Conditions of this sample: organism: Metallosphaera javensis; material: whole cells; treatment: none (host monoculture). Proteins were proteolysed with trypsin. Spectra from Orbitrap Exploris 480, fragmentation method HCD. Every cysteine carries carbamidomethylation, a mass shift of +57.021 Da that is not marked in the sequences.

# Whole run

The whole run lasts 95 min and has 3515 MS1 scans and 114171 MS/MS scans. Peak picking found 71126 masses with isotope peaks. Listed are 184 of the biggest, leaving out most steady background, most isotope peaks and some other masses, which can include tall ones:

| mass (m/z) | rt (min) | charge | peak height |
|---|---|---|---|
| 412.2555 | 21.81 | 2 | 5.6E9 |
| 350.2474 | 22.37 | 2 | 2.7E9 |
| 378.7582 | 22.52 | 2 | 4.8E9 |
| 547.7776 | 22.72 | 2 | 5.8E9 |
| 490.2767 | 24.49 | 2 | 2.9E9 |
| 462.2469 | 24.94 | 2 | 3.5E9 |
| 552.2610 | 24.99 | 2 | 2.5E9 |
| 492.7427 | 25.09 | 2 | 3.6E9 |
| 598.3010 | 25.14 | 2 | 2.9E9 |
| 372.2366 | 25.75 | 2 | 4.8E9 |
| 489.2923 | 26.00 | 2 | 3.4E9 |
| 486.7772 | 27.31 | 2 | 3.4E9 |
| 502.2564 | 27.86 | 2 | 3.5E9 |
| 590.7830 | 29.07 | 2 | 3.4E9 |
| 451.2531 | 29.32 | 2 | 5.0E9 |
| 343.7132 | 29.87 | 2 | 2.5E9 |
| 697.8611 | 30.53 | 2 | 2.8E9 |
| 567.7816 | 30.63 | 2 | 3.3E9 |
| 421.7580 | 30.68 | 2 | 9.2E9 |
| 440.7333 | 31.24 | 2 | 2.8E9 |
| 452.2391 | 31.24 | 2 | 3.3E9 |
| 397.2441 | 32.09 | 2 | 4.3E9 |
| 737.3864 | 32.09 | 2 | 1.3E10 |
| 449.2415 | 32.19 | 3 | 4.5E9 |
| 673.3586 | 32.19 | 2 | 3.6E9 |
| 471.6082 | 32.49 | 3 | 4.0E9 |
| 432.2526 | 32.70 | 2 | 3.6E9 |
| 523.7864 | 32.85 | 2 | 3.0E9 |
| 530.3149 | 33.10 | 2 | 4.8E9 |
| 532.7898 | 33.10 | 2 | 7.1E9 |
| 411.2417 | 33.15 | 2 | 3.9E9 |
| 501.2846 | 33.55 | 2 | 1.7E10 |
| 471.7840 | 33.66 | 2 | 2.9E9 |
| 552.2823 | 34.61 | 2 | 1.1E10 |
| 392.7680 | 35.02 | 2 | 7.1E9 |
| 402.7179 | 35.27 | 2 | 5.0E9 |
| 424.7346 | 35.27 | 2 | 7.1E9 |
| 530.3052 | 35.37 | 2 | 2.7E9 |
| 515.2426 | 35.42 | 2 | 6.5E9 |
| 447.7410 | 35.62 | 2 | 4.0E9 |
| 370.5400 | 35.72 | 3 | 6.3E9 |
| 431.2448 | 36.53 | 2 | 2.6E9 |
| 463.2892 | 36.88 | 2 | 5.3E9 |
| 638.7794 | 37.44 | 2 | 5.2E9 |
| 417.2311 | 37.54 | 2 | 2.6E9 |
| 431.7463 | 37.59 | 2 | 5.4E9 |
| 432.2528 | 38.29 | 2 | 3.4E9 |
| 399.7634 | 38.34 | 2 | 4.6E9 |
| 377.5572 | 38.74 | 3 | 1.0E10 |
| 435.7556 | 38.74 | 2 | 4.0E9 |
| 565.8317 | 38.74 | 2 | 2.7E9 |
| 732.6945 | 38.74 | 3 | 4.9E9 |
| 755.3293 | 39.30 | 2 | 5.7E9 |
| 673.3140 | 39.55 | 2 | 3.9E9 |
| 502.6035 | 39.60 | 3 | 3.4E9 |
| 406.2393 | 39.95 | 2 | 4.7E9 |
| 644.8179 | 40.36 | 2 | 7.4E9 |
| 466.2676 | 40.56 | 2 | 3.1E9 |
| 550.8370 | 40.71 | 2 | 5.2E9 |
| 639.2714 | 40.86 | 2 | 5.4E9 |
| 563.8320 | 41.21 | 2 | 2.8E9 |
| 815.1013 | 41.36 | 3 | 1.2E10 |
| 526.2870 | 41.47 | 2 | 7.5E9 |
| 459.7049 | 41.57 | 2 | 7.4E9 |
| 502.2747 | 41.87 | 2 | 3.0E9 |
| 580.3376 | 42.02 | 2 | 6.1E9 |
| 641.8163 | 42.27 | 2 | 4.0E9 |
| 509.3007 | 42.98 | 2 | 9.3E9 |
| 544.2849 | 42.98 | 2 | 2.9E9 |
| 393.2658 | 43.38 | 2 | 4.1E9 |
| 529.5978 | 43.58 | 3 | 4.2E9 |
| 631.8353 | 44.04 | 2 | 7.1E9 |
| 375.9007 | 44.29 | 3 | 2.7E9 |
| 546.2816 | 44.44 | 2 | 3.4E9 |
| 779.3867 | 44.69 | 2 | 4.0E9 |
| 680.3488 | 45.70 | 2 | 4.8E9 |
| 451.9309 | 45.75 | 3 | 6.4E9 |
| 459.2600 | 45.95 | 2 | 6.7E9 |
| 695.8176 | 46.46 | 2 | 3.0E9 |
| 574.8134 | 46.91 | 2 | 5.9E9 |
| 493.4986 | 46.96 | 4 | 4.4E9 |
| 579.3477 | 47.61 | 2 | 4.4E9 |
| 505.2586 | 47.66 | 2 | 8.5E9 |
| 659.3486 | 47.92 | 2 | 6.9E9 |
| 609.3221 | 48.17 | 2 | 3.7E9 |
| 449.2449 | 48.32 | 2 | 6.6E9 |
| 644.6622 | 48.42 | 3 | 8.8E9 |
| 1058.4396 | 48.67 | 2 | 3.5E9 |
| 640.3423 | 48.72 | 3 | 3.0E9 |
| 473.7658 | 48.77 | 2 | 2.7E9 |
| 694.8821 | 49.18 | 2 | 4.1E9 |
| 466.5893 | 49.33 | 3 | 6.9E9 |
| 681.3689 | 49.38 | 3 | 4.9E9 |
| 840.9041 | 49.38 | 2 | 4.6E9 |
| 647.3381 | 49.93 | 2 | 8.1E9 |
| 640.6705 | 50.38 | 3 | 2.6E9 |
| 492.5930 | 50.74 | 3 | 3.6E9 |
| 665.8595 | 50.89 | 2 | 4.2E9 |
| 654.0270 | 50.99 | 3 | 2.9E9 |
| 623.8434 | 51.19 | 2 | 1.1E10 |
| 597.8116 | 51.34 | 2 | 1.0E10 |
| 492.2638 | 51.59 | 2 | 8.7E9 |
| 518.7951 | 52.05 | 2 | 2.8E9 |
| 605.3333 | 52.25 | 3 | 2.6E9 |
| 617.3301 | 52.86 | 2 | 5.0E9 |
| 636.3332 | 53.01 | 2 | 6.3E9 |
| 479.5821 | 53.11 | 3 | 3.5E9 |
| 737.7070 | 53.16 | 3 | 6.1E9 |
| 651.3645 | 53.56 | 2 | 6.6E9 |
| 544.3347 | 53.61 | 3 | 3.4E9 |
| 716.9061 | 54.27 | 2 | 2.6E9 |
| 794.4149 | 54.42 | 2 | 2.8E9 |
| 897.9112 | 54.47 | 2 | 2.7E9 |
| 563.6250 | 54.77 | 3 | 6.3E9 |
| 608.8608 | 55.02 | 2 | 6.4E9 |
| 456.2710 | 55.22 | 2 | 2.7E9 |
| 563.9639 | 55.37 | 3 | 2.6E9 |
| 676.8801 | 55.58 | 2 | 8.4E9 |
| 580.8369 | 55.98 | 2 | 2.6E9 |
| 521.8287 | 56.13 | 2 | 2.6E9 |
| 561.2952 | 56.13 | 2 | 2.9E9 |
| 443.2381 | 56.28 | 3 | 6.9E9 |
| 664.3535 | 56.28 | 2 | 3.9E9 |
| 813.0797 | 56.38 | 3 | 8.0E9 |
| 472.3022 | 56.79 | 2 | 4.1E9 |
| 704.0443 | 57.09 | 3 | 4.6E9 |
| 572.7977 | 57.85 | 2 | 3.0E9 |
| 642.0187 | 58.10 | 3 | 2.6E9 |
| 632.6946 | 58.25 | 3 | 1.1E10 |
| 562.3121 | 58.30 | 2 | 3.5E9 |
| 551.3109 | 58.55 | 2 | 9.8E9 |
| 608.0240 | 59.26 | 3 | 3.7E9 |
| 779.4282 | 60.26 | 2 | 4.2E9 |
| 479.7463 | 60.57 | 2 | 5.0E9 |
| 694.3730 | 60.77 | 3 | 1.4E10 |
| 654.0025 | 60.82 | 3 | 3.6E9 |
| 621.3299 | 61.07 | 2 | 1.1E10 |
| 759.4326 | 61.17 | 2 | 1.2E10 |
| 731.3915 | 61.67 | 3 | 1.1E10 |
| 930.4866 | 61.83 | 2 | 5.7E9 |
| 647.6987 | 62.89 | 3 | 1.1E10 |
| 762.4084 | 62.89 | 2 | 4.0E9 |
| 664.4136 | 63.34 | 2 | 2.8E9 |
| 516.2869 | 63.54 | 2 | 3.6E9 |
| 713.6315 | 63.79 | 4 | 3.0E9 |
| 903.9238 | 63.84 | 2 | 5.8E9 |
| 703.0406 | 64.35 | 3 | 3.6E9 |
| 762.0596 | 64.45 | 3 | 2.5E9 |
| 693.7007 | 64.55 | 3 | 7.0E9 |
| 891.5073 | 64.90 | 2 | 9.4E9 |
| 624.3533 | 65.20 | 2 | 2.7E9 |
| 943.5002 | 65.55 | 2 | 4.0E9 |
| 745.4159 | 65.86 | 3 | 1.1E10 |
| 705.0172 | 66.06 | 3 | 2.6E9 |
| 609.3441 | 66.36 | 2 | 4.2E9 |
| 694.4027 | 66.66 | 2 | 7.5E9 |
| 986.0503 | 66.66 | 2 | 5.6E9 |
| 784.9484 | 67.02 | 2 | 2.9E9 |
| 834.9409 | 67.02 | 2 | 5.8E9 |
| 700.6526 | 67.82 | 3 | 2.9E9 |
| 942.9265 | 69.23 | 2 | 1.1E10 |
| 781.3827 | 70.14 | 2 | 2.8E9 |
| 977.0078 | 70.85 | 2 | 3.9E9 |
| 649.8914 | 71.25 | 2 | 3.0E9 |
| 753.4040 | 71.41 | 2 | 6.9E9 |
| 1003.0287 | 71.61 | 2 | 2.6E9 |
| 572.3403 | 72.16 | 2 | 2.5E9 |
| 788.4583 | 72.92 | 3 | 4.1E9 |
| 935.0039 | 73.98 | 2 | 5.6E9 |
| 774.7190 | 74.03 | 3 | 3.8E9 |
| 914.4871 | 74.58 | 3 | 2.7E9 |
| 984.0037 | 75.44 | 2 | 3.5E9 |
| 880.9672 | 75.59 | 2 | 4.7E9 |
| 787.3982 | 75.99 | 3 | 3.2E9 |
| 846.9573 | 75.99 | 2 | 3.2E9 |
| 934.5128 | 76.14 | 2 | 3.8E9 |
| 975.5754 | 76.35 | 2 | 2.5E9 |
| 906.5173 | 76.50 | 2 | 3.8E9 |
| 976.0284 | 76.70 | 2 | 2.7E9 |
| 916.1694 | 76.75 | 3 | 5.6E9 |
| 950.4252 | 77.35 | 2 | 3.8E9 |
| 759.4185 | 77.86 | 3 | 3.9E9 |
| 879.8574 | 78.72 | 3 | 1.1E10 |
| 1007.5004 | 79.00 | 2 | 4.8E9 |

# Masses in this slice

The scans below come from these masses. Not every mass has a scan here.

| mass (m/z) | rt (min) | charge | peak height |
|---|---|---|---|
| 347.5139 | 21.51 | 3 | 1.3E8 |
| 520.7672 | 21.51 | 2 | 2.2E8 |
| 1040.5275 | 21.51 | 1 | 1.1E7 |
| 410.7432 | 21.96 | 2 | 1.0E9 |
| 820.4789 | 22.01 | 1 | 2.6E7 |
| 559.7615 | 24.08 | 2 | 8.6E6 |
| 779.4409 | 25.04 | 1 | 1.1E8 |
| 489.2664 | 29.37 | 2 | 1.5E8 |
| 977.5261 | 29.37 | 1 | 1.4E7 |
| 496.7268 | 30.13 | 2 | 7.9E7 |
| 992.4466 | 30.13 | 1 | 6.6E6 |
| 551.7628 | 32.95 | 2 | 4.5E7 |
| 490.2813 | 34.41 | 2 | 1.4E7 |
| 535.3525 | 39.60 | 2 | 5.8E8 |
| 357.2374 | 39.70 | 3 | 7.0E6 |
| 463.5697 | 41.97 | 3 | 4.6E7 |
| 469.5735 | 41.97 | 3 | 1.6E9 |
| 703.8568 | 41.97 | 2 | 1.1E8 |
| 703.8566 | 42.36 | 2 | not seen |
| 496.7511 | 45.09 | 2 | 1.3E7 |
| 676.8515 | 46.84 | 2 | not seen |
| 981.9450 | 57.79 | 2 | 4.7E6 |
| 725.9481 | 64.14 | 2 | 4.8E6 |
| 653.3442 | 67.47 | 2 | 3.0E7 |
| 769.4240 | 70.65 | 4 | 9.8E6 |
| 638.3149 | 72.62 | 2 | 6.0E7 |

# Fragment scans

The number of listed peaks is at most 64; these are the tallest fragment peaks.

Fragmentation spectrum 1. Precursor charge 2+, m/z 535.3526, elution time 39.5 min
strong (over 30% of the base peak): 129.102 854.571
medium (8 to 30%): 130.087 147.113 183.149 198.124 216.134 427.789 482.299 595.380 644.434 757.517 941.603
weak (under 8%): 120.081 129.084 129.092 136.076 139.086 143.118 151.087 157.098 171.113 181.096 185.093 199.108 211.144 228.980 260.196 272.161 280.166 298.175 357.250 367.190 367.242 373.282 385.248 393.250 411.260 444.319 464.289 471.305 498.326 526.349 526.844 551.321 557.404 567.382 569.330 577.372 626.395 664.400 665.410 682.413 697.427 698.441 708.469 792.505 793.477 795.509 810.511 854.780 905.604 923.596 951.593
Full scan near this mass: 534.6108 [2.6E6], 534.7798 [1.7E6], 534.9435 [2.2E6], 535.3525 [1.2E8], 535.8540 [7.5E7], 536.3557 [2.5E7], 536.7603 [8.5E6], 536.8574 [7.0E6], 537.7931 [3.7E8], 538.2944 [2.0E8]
Possible peptides:
  KSPISLALIK [high, 99%]
Annotation:
y1	147.113
y2	260.196
y3	373.282
y4	444.319
y5	557.404
y6	644.434
y7	757.517
y8	854.571
y8^2+	427.789
y9	941.603
y9^2+	471.305
b2	216.134
b6	626.395
b7	697.427
b8	810.511
b9	923.596
y1-H2O	129.102
y1-NH3	130.087
b2-H2O	198.124
b2-NH3	199.108
b8-H2O	792.505
b8-NH3	793.477
parent-H2O^2+	526.349
parent-NH3^2+	526.844
int(SP-CO)	157.098
int(PI-CO)	183.149
int(SP)	185.093
int(PI)	211.144
int(SLA)	272.161
int(SPI-H2O)	280.166
int(SPI)	298.175
int(PISL)	411.260
int(PISLA)	482.299
int(PISLAL)	595.380

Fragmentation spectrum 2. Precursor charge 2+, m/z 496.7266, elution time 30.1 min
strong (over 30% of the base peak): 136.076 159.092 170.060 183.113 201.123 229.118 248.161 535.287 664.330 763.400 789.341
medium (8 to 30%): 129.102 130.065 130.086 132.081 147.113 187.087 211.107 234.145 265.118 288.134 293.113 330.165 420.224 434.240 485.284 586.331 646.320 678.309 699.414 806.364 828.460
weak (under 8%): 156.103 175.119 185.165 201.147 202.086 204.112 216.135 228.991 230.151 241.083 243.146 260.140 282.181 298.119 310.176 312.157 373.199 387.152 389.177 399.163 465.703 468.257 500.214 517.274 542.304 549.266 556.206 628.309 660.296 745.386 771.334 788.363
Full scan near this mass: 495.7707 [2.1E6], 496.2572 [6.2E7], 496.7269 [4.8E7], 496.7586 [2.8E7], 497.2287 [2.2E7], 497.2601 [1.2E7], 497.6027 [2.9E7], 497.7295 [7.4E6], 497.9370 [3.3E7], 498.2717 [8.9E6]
Possible peptides:
  WQEEWSK [high, 99%]
Annotation:
y1	147.113
y2	234.145
y3	420.224
y4	549.266
y5	678.309
y6	806.364
y1-H2O	129.102
y1-NH3	130.086
y2-H2O	216.135
y5-H2O	660.296
y6-H2O	788.363
y6-NH3	789.341
b2-NH3	298.119
b4-NH3	556.206
int(QEE)	387.152
W immonium	159.092
Probable second peptide in the scan: EVVETWTK (2+, m/z 496.26): b2 229.118, y2 248.161, y3 434.240, y4 535.287, y5 664.330, y6 763.400

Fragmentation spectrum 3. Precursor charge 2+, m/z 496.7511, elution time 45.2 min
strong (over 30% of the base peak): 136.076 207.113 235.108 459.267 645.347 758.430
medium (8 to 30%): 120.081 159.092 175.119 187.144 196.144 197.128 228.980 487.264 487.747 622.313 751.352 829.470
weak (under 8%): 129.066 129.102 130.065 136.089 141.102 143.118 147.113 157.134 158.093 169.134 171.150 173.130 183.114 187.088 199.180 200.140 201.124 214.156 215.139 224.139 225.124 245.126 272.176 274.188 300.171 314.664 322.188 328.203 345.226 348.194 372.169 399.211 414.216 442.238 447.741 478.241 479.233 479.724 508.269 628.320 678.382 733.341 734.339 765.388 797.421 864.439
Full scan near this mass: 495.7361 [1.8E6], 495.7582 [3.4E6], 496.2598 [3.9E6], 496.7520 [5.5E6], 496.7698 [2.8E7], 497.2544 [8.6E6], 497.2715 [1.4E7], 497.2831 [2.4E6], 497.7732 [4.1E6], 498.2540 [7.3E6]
Possible peptides:
  QLENWFR [fairly high, 95%]
Annotation:
y1	175.119
y2	322.188
y3	508.269
y4	622.313
y5	751.352
y6	864.439
y1-NH3	158.093
y5-H2O	733.341
b2-H2O	224.139
b2-NH3	225.124
a2	214.156
parent-H2O^2+	487.747
F immonium	120.081
W immonium	159.092

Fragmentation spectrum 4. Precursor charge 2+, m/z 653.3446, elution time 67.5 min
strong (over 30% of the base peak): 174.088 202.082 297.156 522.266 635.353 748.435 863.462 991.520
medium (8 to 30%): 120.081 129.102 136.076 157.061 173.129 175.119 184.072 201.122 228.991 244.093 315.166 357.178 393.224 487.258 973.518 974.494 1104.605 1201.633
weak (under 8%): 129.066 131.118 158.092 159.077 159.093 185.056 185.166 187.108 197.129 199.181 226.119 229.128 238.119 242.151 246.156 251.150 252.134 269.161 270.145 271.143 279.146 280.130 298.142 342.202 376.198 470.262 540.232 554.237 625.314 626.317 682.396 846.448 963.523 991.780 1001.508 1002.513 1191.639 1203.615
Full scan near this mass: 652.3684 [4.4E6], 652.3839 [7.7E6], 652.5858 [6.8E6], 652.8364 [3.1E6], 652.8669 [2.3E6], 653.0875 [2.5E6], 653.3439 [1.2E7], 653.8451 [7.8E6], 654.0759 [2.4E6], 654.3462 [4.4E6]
Possible peptides:
  NSIQDLIEFAR [high, 99%]
Annotation:
y1	175.119
y2	246.156
y3	393.224
y4	522.266
y5	635.353
y6	748.435
y7	863.462
y8	991.520
y9	1104.605
y10	1191.639
b2	202.082
b3	315.166
y1-NH3	158.092
y2-NH3	229.128
y3-NH3	376.198
y8-H2O	973.518
y8-NH3	974.494
y8-H2O^2+	487.258
b2-H2O	184.072
b2-NH3	185.056
b3-H2O	297.156
b3-NH3	298.142
a2	174.088
int(SI-CO)	173.129
int(SI)	201.122
int(IQ)	242.151
int(QD)	244.093
int(DLI)	342.202
int(IQD)	357.178
int(IQDL)	470.262
F immonium	120.081

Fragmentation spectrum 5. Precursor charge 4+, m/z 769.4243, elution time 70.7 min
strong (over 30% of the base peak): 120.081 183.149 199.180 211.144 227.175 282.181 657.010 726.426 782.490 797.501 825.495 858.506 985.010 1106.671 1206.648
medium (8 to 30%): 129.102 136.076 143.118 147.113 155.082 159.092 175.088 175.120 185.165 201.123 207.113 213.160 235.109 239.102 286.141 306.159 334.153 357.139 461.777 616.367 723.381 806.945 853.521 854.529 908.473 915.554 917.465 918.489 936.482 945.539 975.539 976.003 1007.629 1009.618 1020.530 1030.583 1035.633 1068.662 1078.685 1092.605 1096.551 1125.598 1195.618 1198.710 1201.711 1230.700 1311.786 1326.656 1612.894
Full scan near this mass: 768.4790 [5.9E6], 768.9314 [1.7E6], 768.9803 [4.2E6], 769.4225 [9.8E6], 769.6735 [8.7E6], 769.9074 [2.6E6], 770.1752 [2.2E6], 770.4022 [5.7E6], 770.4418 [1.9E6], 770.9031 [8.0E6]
Possible peptides:
  RIAQLSGVPIAPGSDGPVESIDEALK(me)LAEK [very low, 20%]
  RIAQLSGVPIAPGSDGPVESIDE(me)ALKLAEK [very low, 5%]
  RIAQLSGVPIAPGSDGPVESIDEALKLAE(me)K [very low, 5%]
Annotation (best match):
y1	147.113
y8	915.554
y9	1030.583
y11	1230.700
y15	1612.894
y15^2+	806.945
y18^2+	936.482
y19^2+	985.010
y19^3+	657.010
y20^2+	1020.530
y22^2+	1125.598
b7	726.426
b8	825.495
b9^2+	461.777
b10	1035.633
b11	1106.671
y1-H2O	129.102
y19-H2O^2+	976.003
a8	797.501
int(PIA)	282.181
int(PGSD)	357.139

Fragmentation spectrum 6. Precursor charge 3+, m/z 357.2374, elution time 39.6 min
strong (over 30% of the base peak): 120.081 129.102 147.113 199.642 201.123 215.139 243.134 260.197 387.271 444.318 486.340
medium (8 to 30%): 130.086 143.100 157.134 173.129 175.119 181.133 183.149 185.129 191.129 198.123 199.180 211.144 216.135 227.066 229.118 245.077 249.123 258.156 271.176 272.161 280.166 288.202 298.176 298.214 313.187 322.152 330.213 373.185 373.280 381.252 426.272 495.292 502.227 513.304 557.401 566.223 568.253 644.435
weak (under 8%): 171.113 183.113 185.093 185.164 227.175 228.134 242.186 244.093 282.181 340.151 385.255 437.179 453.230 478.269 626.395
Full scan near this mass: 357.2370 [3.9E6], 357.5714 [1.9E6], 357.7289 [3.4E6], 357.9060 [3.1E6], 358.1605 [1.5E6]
The same neutral mass as scan 1, at another charge and at about the same time. The peaks in common include that scan's b2, y1, y2, y3, y4, y5 and y6.
Possible peptides:
  KSPISLALIK [high, 99%]
Annotation:
y1	147.113
y2	260.197
y3	373.280
y4	444.318
y5	557.401
y6	644.435
b2	216.135
b3	313.187
b4	426.272
b5	513.304
y1-H2O	129.102
y1-NH3	130.086
y2-H2O	242.186
b2-H2O	198.123
b5-H2O	495.292
int(SLA)	272.161
int(SPI-H2O)	280.166
int(SPI)	298.176
int(LAL)	298.214

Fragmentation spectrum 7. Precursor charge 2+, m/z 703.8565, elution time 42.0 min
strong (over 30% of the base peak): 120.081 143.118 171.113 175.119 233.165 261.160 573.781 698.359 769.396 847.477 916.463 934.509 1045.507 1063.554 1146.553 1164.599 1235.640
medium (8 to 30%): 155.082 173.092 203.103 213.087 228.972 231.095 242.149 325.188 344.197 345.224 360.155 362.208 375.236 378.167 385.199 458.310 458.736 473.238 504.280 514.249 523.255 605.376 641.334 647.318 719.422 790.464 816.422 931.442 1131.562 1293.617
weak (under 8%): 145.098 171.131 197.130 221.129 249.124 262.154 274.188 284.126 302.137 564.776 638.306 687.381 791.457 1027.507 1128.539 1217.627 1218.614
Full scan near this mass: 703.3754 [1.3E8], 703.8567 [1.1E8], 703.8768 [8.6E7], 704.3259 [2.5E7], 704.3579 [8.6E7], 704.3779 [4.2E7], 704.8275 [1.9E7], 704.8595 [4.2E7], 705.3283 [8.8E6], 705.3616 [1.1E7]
Possible peptides:
  LFTEFAGHELSR [high, 99%]
Annotation:
y1	175.119
y2	262.154
y3	375.236
y4	504.280
y5	641.334
y6	698.359
y7	769.396
y7^2+	385.199
y8	916.463
y8^2+	458.736
y9	1045.507
y9^2+	523.255
y10	1146.553
y10^2+	573.781
y11	1293.617
y11^2+	647.318
b2	261.160
b3	362.208
y9-H2O	1027.507
y9-H2O^2+	514.249
y10-H2O	1128.539
y10-H2O^2+	564.776
b3-H2O	344.197
b4-H2O	473.238
a2	233.165
int(FT-CO)	221.129
int(FT)	249.124
int(FTE-H2O)	360.155
int(FTE)	378.167
F immonium	120.081
Probable second peptide in the scan: AVATESGANFIAVR (2+, m/z 703.37): b2 171.113, b3 242.149, y2 274.188, y3 345.224, y4 458.310, y5 605.376, y6 719.422, y8 847.477, y9 934.509, y10 1063.554, y11 1164.599, y12 1235.640

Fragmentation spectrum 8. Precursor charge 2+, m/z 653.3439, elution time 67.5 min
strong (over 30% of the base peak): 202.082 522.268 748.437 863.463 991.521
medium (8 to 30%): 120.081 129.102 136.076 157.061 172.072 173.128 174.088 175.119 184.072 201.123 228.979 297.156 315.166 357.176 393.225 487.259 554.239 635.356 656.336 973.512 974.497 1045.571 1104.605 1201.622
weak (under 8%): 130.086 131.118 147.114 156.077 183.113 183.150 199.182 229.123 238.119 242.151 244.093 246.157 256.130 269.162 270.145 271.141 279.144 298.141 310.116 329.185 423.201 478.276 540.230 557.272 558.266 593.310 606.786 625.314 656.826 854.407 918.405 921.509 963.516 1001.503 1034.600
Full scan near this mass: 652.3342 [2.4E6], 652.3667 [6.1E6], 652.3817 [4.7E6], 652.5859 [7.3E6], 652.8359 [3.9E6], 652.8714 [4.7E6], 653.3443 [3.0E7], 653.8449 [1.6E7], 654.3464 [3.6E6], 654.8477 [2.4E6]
Same precursor as scan 4 and at about the same time. The peaks in common include that scan's y2, y3, y4, y5, y6, y7, y8 and y9.
Possible peptides:
  NSIQDLIEFAR [high, 99%]
Annotation:
y1	175.119
y2	246.157
y3	393.225
y4	522.268
y5	635.356
y6	748.437
y7	863.463
y8	991.521
y9	1104.605
b2	202.082
b3	315.166
y8-H2O	973.512
y8-NH3	974.497
y8-H2O^2+	487.259
b2-H2O	184.072
b3-H2O	297.156
b3-NH3	298.141
a2	174.088
int(SI-CO)	173.128
int(SI-H2O)	183.113
int(SI)	201.123
int(IQ)	242.151
int(QD)	244.093
int(SIQ)	329.185
int(IQD)	357.176
F immonium	120.081

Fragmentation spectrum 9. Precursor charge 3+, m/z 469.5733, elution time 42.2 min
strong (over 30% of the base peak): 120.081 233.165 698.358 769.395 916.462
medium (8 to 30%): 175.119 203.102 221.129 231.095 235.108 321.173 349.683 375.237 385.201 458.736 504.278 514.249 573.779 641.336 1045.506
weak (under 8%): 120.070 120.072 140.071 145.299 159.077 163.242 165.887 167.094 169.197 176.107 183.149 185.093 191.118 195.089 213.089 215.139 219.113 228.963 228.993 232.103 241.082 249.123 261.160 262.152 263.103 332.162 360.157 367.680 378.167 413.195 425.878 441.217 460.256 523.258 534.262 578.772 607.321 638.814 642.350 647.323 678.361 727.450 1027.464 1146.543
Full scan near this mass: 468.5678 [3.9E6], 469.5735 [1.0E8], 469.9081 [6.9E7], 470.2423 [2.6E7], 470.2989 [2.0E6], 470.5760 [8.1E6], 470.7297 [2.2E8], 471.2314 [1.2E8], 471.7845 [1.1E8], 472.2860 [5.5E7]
The same neutral mass as scan 7, in a different charge state and at about the same time. Shared peaks include scan 7's y6, y7, y7^2+, y8, y8^2+, y9, y9^2+ and y10^2+.
Possible peptides:
  LFTEFAGHELSR [high, 99%]
Annotation:
y1	175.119
y2	262.152
y3	375.237
y4	504.278
y5	641.336
y5^2+	321.173
y6	698.358
y6^2+	349.683
y7	769.395
y7^2+	385.201
y8	916.462
y8^2+	458.736
y9	1045.506
y9^2+	523.258
y10^2+	573.779
b2	261.160
y9-H2O^2+	514.249
a2	233.165
int(GH-CO)	167.094
int(FA-CO)	191.118
int(GH)	195.089
int(FA)	219.113
int(FT-CO)	221.129
int(FT)	249.123
int(FTE-H2O)	360.157
int(FTE)	378.167
int(FAGH)	413.195
F immonium	120.081

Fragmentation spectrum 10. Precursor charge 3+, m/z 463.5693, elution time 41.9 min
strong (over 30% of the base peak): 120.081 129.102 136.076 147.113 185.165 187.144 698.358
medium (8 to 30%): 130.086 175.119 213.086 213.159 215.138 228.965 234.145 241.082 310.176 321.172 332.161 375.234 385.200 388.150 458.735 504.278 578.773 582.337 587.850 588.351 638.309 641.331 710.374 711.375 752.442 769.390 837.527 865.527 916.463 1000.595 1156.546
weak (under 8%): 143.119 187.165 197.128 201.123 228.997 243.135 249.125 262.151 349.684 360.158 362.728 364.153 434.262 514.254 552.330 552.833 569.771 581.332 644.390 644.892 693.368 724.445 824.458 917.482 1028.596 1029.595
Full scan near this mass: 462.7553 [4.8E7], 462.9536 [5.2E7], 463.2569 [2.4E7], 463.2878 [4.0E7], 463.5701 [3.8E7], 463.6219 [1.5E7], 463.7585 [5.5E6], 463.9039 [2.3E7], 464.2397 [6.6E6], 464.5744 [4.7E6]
Relative to scan 9, the neutral mass is about 18.01 Da lighter. Shared peaks include scan 9's y5, y5^2+, y6, y6^2+, y7, y7^2+, y8 and y8^2+. Shifted by that mass, divided by the ion's charge: scan 9's y9^2+ to 514.254.
Possible peptides:
  LFTE(-h2o)FAGHELSR [medium, 70%]
  LFT(-h2o)EFAGHELSR [very low, 15%]
Annotation (best match):
y1	175.119
y2	262.151
y3	375.234
y4	504.278
y5	641.331
y5^2+	321.172
y6	698.358
y6^2+	349.684
y7	769.390
y7^2+	385.200
y8	916.463
y8^2+	458.735
y9^2+	514.254
y11^2+	638.309
F immonium	120.081

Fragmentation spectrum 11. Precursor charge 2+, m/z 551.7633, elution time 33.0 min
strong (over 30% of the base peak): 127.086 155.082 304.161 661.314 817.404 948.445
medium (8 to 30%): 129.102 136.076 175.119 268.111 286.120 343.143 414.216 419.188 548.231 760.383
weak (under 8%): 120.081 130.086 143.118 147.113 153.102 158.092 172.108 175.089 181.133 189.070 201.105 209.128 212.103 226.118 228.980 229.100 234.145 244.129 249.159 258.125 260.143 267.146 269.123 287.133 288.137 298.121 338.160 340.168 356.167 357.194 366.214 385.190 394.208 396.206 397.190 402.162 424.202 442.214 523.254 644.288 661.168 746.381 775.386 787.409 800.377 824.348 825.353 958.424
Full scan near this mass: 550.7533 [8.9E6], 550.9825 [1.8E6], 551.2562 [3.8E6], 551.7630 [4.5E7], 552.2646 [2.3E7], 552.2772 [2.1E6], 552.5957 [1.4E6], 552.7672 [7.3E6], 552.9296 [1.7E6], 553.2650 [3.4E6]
Possible peptides:
  GPMGVIEDER [high, 99%]
Annotation:
y1	175.119
y2	304.161
y3	419.188
y4	548.231
y5	661.314
y6	760.383
y7	817.404
y8	948.445
y9^2+	523.254
b2	155.082
b3	286.120
b4	343.143
b5	442.214
y1-NH3	158.092
y2-NH3	287.133
y3-NH3	402.162
y5-NH3	644.288
y7-NH3	800.377
b3-H2O	268.111
b5-H2O	424.202
a2	127.086
a3	258.125
a5	414.216
int(MG)	189.070
int(PM-CO)	201.105
int(PM)	229.100
int(MGV)	288.137
int(PMGV)	385.190

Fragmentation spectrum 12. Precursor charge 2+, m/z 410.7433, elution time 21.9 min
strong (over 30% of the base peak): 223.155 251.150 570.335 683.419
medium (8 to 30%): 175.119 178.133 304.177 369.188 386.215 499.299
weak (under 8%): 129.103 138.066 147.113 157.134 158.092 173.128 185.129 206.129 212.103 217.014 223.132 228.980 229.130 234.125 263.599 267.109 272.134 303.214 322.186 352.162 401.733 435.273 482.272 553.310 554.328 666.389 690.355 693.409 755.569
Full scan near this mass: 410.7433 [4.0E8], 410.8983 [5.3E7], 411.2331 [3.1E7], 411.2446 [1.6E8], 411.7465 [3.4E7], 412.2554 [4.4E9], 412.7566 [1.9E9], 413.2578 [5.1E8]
Possible peptides:
  HLALPNR [high, 99%]
Annotation:
y1	175.119
y3	386.215
y4	499.299
y5	570.335
y6	683.419
b2	251.150
b3	322.186
b4	435.273
y1-NH3	158.092
y2-NH3	272.134
y3-NH3	369.188
y4-NH3	482.272
y5-NH3	553.310
y6-NH3	666.389
b3-H2O	304.177
a2	223.155
parent-H2O^2+	401.733
int(LA-CO)	157.134
int(LA)	185.129
int(PN)	212.103

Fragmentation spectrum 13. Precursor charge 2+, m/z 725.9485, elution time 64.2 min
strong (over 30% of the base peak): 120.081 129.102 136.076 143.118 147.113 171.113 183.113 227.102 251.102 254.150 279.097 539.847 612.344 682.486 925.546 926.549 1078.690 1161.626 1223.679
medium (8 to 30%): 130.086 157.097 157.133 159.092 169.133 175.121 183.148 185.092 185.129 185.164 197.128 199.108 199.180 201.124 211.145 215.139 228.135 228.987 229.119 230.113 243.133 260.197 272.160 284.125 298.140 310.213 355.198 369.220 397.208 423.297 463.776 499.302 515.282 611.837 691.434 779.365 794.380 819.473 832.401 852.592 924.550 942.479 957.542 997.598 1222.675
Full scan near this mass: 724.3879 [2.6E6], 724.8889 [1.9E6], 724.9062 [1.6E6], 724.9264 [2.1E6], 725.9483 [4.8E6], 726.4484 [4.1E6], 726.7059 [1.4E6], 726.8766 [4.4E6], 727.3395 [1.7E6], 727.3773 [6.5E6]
Possible peptides:
  VATTPEGIPVIILK [high, 99%]
Annotation:
y1	147.113
y2	260.197
y6	682.486
y8	852.592
y10	1078.690
y10^2+	539.847
b2	171.113
b3	272.160
y1-H2O	129.102
y1-NH3	130.086
b3-H2O	254.150
b4-H2O	355.198
a2	143.118
int(PEG)	284.125
int(IPV)	310.213
int(PEGI)	397.208
int(IPVI)	423.297

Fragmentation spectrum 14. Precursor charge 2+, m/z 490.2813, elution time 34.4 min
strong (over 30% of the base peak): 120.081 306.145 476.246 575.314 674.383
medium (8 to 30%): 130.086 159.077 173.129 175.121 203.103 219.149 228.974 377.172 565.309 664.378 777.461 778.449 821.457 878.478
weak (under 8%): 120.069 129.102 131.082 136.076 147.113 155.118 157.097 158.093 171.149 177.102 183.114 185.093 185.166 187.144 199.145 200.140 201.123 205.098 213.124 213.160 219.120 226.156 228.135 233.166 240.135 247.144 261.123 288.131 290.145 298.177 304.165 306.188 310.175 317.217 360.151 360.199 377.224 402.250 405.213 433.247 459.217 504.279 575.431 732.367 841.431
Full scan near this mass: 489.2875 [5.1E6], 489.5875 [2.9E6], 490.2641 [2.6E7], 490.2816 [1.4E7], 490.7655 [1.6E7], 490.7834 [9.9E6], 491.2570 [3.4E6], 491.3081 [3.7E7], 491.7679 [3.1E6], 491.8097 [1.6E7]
Possible peptides:
  TTIVYLNR [high, 99%]
Annotation:
y1	175.121
y3	402.250
y4	565.309
y5	664.378
y6	777.461
b2	203.103
y1-NH3	158.093
b2-H2O	185.093
b3-H2O	298.177
Y immonium	136.076
Probable second peptide in the scan: TGFVVVSDR (2+, m/z 490.27): b2 159.077, y2 290.145, b3 306.145, b4 405.213, y4 476.246, b5 504.279, y5 575.314, y6 674.383, y7 821.457, y8 878.478

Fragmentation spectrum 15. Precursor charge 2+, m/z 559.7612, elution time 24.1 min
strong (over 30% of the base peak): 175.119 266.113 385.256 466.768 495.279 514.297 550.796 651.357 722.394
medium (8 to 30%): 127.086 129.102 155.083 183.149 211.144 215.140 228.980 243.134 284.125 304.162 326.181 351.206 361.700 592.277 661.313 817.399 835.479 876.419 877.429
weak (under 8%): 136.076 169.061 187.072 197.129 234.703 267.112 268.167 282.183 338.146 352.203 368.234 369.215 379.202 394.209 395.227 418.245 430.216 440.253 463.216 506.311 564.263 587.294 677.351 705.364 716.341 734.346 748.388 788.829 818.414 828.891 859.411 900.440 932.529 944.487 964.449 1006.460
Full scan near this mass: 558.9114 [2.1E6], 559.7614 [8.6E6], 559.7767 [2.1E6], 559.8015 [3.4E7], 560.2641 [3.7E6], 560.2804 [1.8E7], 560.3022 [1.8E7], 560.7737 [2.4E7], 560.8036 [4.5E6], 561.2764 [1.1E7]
Against scan 11, the neutral mass is about 16.00 Da heavier. The peaks in common include scan 11's b2, y1, y2, y5 and y7. Moved by the same mass: scan 11's y8 to 964.449.
Possible peptides:
  GPM(ox)GVIEDER [fairly high, 90%]
Annotation:
y1	175.119
y2	304.162
y5	661.313
y7	817.399
y8	964.449
b2	155.083
y8-CH4SO	900.440
b5-CH4SO	394.209
a2	127.086
Probable second peptide in the scan: EGPLAHEPIR (2+, m/z 559.80): b2 187.072, b3 284.125, y3 385.256, y4 514.297, y5 651.357, y6 722.394, b7 734.346, y7 835.479, y8 932.529, b9 944.487

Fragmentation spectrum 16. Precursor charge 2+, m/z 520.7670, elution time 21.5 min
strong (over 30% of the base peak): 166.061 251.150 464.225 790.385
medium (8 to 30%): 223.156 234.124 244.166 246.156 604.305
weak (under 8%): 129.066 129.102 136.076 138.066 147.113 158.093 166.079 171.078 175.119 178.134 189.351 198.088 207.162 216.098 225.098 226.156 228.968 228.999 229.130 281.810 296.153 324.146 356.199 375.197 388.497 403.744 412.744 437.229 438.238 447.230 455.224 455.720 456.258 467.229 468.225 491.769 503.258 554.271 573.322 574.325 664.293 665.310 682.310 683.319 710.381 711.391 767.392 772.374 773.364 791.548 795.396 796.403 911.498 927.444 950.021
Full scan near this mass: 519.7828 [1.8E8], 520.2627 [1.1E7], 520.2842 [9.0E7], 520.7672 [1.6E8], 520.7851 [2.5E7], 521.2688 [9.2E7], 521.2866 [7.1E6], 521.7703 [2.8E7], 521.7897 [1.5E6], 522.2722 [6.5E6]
Possible peptides:
  IHWTQEAR [high, 99%]
Annotation:
y1	175.119
y2	246.156
y3	375.197
y4	503.258
y5	604.305
y6	790.385
y7	927.444
y7^2+	464.225
b2	251.150
b3	437.229
y1-NH3	158.093
y2-NH3	229.130
y6-H2O	772.374
y6-NH3	773.364
y7-H2O^2+	455.224
a2	223.156
int(HW-CO)	296.153
int(HW)	324.146

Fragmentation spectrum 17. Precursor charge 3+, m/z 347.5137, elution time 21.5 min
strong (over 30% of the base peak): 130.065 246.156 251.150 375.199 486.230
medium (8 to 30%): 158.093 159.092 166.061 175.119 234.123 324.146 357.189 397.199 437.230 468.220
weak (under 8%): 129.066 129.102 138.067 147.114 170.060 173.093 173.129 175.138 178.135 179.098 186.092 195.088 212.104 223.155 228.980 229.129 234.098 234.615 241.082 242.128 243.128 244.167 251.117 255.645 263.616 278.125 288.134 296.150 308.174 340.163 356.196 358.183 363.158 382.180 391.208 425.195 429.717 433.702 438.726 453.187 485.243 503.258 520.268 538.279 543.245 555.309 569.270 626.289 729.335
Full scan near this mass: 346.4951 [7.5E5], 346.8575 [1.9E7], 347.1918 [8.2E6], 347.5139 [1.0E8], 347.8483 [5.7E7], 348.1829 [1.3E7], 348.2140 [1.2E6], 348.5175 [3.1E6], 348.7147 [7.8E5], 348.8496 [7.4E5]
The same neutral mass as scan 16, at another charge and at about the same time. Shared peaks include scan 16's b2, b3, y1, y2, y3 and y4.
Possible peptides:
  IHWTQEAR [high, 99%]
Annotation:
y1	175.119
y2	246.156
y3	375.199
y4	503.258
b2	251.150
b3	437.230
b4	538.279
y1-NH3	158.093
y2-NH3	229.129
y3-H2O	357.189
y3-H2O^2+	179.098
y4-H2O	485.243
y4-NH3	486.230
y4-H2O^2+	243.128
b4-H2O	520.268
b7-NH3^2+	425.195
a2	223.155
int(WT)	288.134
int(HW-CO)	296.150
int(HW)	324.146
W immonium	159.092

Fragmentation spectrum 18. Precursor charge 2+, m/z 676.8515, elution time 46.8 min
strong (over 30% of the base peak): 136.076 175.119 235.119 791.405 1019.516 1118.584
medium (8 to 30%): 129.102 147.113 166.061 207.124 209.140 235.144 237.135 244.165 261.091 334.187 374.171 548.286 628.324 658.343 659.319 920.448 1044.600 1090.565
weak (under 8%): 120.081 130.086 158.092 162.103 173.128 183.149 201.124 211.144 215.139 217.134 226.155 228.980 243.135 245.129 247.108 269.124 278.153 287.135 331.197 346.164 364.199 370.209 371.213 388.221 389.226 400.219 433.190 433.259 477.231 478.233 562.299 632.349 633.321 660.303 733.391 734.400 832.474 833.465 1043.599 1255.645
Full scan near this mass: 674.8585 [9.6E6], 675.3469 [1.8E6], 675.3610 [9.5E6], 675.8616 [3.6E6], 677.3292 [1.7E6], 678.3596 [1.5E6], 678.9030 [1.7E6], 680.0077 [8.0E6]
Possible peptides:
  PHVVEPSFGVER [high, 99%]
Annotation:
y1	175.119
y7	791.405
y8	920.448
y9	1019.516
y10	1118.584
y11	1255.645
y11^2+	628.324
b2	235.119
b3	334.187
b4	433.259
b5	562.299
y1-NH3	158.092
y2-NH3	287.135
a2	207.124
int(HV-CO)	209.140
int(HV)	237.135
F immonium	120.081

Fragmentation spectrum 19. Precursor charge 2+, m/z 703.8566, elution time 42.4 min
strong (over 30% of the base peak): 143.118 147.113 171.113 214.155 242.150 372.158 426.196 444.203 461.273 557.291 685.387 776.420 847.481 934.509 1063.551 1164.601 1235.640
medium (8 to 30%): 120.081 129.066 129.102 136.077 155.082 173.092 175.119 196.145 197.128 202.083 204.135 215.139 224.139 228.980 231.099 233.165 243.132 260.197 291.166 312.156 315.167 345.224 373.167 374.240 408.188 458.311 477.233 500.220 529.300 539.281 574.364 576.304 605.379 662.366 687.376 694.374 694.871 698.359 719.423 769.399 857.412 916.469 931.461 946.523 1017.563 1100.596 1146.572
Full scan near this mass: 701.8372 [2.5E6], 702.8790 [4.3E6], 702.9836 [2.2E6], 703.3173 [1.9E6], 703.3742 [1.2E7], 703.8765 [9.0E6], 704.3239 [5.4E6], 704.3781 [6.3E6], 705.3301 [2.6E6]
The same precursor as scan 7 and at about the same time. Recurring here: scan 7's y1, y6, y7, y8 and y10.
Possible peptides:
  LFTEFAGHELSR [fairly high, 90%]
Annotation:
y1	175.119
y6	698.359
y7	769.399
y8	916.469
y10	1146.572
a2	233.165
F immonium	120.081
Probable second peptide in the scan: AVATESGANFIAVR (2+, m/z 703.37): b2 171.113, b3 242.150, y3 345.224, y4 458.311, y5 605.379, y6 719.423, y8 847.481, y9 934.509, y11 1164.601, y12 1235.640

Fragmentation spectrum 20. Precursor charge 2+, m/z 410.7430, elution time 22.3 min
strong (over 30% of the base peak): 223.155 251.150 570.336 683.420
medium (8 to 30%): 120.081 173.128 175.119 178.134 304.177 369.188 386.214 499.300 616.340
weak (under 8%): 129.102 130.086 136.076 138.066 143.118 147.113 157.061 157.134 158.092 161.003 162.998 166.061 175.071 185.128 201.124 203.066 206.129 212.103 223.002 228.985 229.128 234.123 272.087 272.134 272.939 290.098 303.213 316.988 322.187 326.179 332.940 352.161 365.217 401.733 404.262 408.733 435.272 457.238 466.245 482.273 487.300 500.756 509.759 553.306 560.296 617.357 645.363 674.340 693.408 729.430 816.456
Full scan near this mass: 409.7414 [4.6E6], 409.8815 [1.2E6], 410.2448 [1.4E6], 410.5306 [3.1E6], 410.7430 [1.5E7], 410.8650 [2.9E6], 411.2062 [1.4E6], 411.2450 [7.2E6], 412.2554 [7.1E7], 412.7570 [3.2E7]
Same precursor as scan 12 and at about the same time. The peaks in common include that scan's b2, b3, b4, y1, y3, y4, y5 and y6.
Possible peptides:
  HLALPNR [high, 99%]
Annotation:
y1	175.119
y3	386.214
y4	499.300
y5	570.336
y6	683.420
b2	251.150
b3	322.187
b4	435.272
y1-NH3	158.092
y2-NH3	272.134
y3-NH3	369.188
y4-NH3	482.273
y5-NH3	553.306
b3-H2O	304.177
a2	223.155
parent-H2O^2+	401.733
int(LA-CO)	157.134
int(LA)	185.128
int(PN)	212.103

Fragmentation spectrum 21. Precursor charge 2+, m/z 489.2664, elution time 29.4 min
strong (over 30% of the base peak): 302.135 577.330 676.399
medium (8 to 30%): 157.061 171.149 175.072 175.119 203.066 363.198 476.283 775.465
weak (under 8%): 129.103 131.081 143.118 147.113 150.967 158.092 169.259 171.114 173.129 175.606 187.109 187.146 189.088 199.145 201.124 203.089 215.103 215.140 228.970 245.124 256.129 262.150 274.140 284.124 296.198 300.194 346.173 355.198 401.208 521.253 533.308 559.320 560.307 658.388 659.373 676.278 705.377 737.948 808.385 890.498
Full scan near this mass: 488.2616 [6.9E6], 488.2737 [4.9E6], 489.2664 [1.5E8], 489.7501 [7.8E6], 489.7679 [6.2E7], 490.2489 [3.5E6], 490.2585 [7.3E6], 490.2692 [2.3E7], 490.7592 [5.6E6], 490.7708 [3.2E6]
Possible peptides:
  SDVVTLTSR [high, 99%]
Annotation:
y1	175.119
y2	262.150
y3	363.198
y4	476.283
y5	577.330
y6	676.399
y7	775.465
y8	890.498
b2	203.066
b3	302.135
y1-NH3	158.092
y2-NH3	245.124
y3-NH3	346.173
y5-H2O	559.320
y5-NH3	560.307
y6-H2O	658.388
y6-NH3	659.373
b3-H2O	284.124
a2	175.072
a3	274.140
int(VV-CO)	171.149
int(VT-CO)	173.129
int(DV-CO)	187.109
int(TL-CO)	187.146
int(TS)	189.088
int(VV)	199.145
int(VT)	201.124
int(DV)	215.103
int(TL)	215.140
int(VVT)	300.194

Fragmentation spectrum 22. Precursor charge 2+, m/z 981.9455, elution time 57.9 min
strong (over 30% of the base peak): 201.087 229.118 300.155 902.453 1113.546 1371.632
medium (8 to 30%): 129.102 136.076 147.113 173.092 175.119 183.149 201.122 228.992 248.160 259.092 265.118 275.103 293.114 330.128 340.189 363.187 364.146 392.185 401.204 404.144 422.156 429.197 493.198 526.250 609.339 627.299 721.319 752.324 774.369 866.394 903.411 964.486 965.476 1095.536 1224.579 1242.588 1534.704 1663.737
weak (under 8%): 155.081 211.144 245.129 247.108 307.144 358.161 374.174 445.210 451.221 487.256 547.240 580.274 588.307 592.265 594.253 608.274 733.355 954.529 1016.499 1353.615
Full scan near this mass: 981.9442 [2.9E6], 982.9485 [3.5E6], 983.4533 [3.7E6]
Possible peptides: no confident match

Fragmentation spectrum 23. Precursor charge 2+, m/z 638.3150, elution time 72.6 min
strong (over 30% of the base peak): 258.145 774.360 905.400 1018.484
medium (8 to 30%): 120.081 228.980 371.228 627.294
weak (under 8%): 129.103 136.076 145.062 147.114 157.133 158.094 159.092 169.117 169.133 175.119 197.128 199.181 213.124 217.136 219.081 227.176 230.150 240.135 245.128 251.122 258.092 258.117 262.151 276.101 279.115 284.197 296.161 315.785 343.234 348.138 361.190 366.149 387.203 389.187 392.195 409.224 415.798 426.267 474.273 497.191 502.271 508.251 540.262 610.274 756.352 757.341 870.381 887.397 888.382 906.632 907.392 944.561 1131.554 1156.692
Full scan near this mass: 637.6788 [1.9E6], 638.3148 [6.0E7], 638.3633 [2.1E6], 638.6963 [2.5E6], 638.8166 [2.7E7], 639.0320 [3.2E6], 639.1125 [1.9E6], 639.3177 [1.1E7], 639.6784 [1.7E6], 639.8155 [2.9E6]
Possible peptides:
  SGLIMFSMFSR [high, 99%]
Annotation:
y1	175.119
y2	262.151
y3	409.224
y4	540.262
y5	627.294
y6	774.360
y7	905.400
y8	1018.484
b2	145.062
b3	258.145
b4	371.228
b5	502.271
y1-NH3	158.094
y2-NH3	245.128
y3-NH3	392.195
y6-H2O	756.352
y6-NH3	757.341
y7-H2O	887.397
y7-NH3	888.382
b3-H2O	240.135
a3	230.150
a4	343.234
a5	474.273
int(LI-CO)	199.181
int(SM)	219.081
int(LI)	227.176
int(MF-CO)	251.122
int(MF)	279.115
int(GLI)	284.197
int(MFS-H2O)	348.138
int(MFS)	366.149
int(MFSM)	497.191
F immonium	120.081

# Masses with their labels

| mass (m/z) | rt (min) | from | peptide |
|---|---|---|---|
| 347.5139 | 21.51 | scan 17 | IHWTQEAR |
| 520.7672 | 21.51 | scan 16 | IHWTQEAR |
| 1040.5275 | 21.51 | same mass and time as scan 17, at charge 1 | IHWTQEAR |
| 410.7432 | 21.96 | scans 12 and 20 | HLALPNR |
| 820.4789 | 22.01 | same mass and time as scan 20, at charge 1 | HLALPNR |
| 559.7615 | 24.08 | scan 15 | GPM(ox)GVIEDER |
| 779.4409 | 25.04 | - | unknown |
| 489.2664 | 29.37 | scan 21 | SDVVTLTSR |
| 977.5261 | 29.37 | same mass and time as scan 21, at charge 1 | SDVVTLTSR |
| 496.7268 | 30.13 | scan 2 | WQEEWSK |
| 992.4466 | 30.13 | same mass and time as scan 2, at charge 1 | WQEEWSK |
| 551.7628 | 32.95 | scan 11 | GPMGVIEDER |
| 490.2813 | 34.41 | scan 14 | TTIVYLNR |
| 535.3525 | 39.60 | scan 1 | KSPISLALIK |
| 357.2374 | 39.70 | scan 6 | KSPISLALIK |
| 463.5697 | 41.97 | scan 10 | LFTE(-h2o)FAGHELSR (site uncertain) |
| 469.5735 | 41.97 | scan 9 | LFTEFAGHELSR |
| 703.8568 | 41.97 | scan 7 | LFTEFAGHELSR |
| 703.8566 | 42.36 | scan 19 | LFTEFAGHELSR |
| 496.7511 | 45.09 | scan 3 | QLENWFR |
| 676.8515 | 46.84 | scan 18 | PHVVEPSFGVER |
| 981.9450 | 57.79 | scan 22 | unknown |
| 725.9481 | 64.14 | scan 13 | VATTPEGIPVIILK |
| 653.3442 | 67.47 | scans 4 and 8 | NSIQDLIEFAR |
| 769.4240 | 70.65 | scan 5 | RIAQLSGVPIAPGSDGPVESIDEALK(me)LAEK (only a guess) |
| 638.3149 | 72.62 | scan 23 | SGLIMFSMFSR |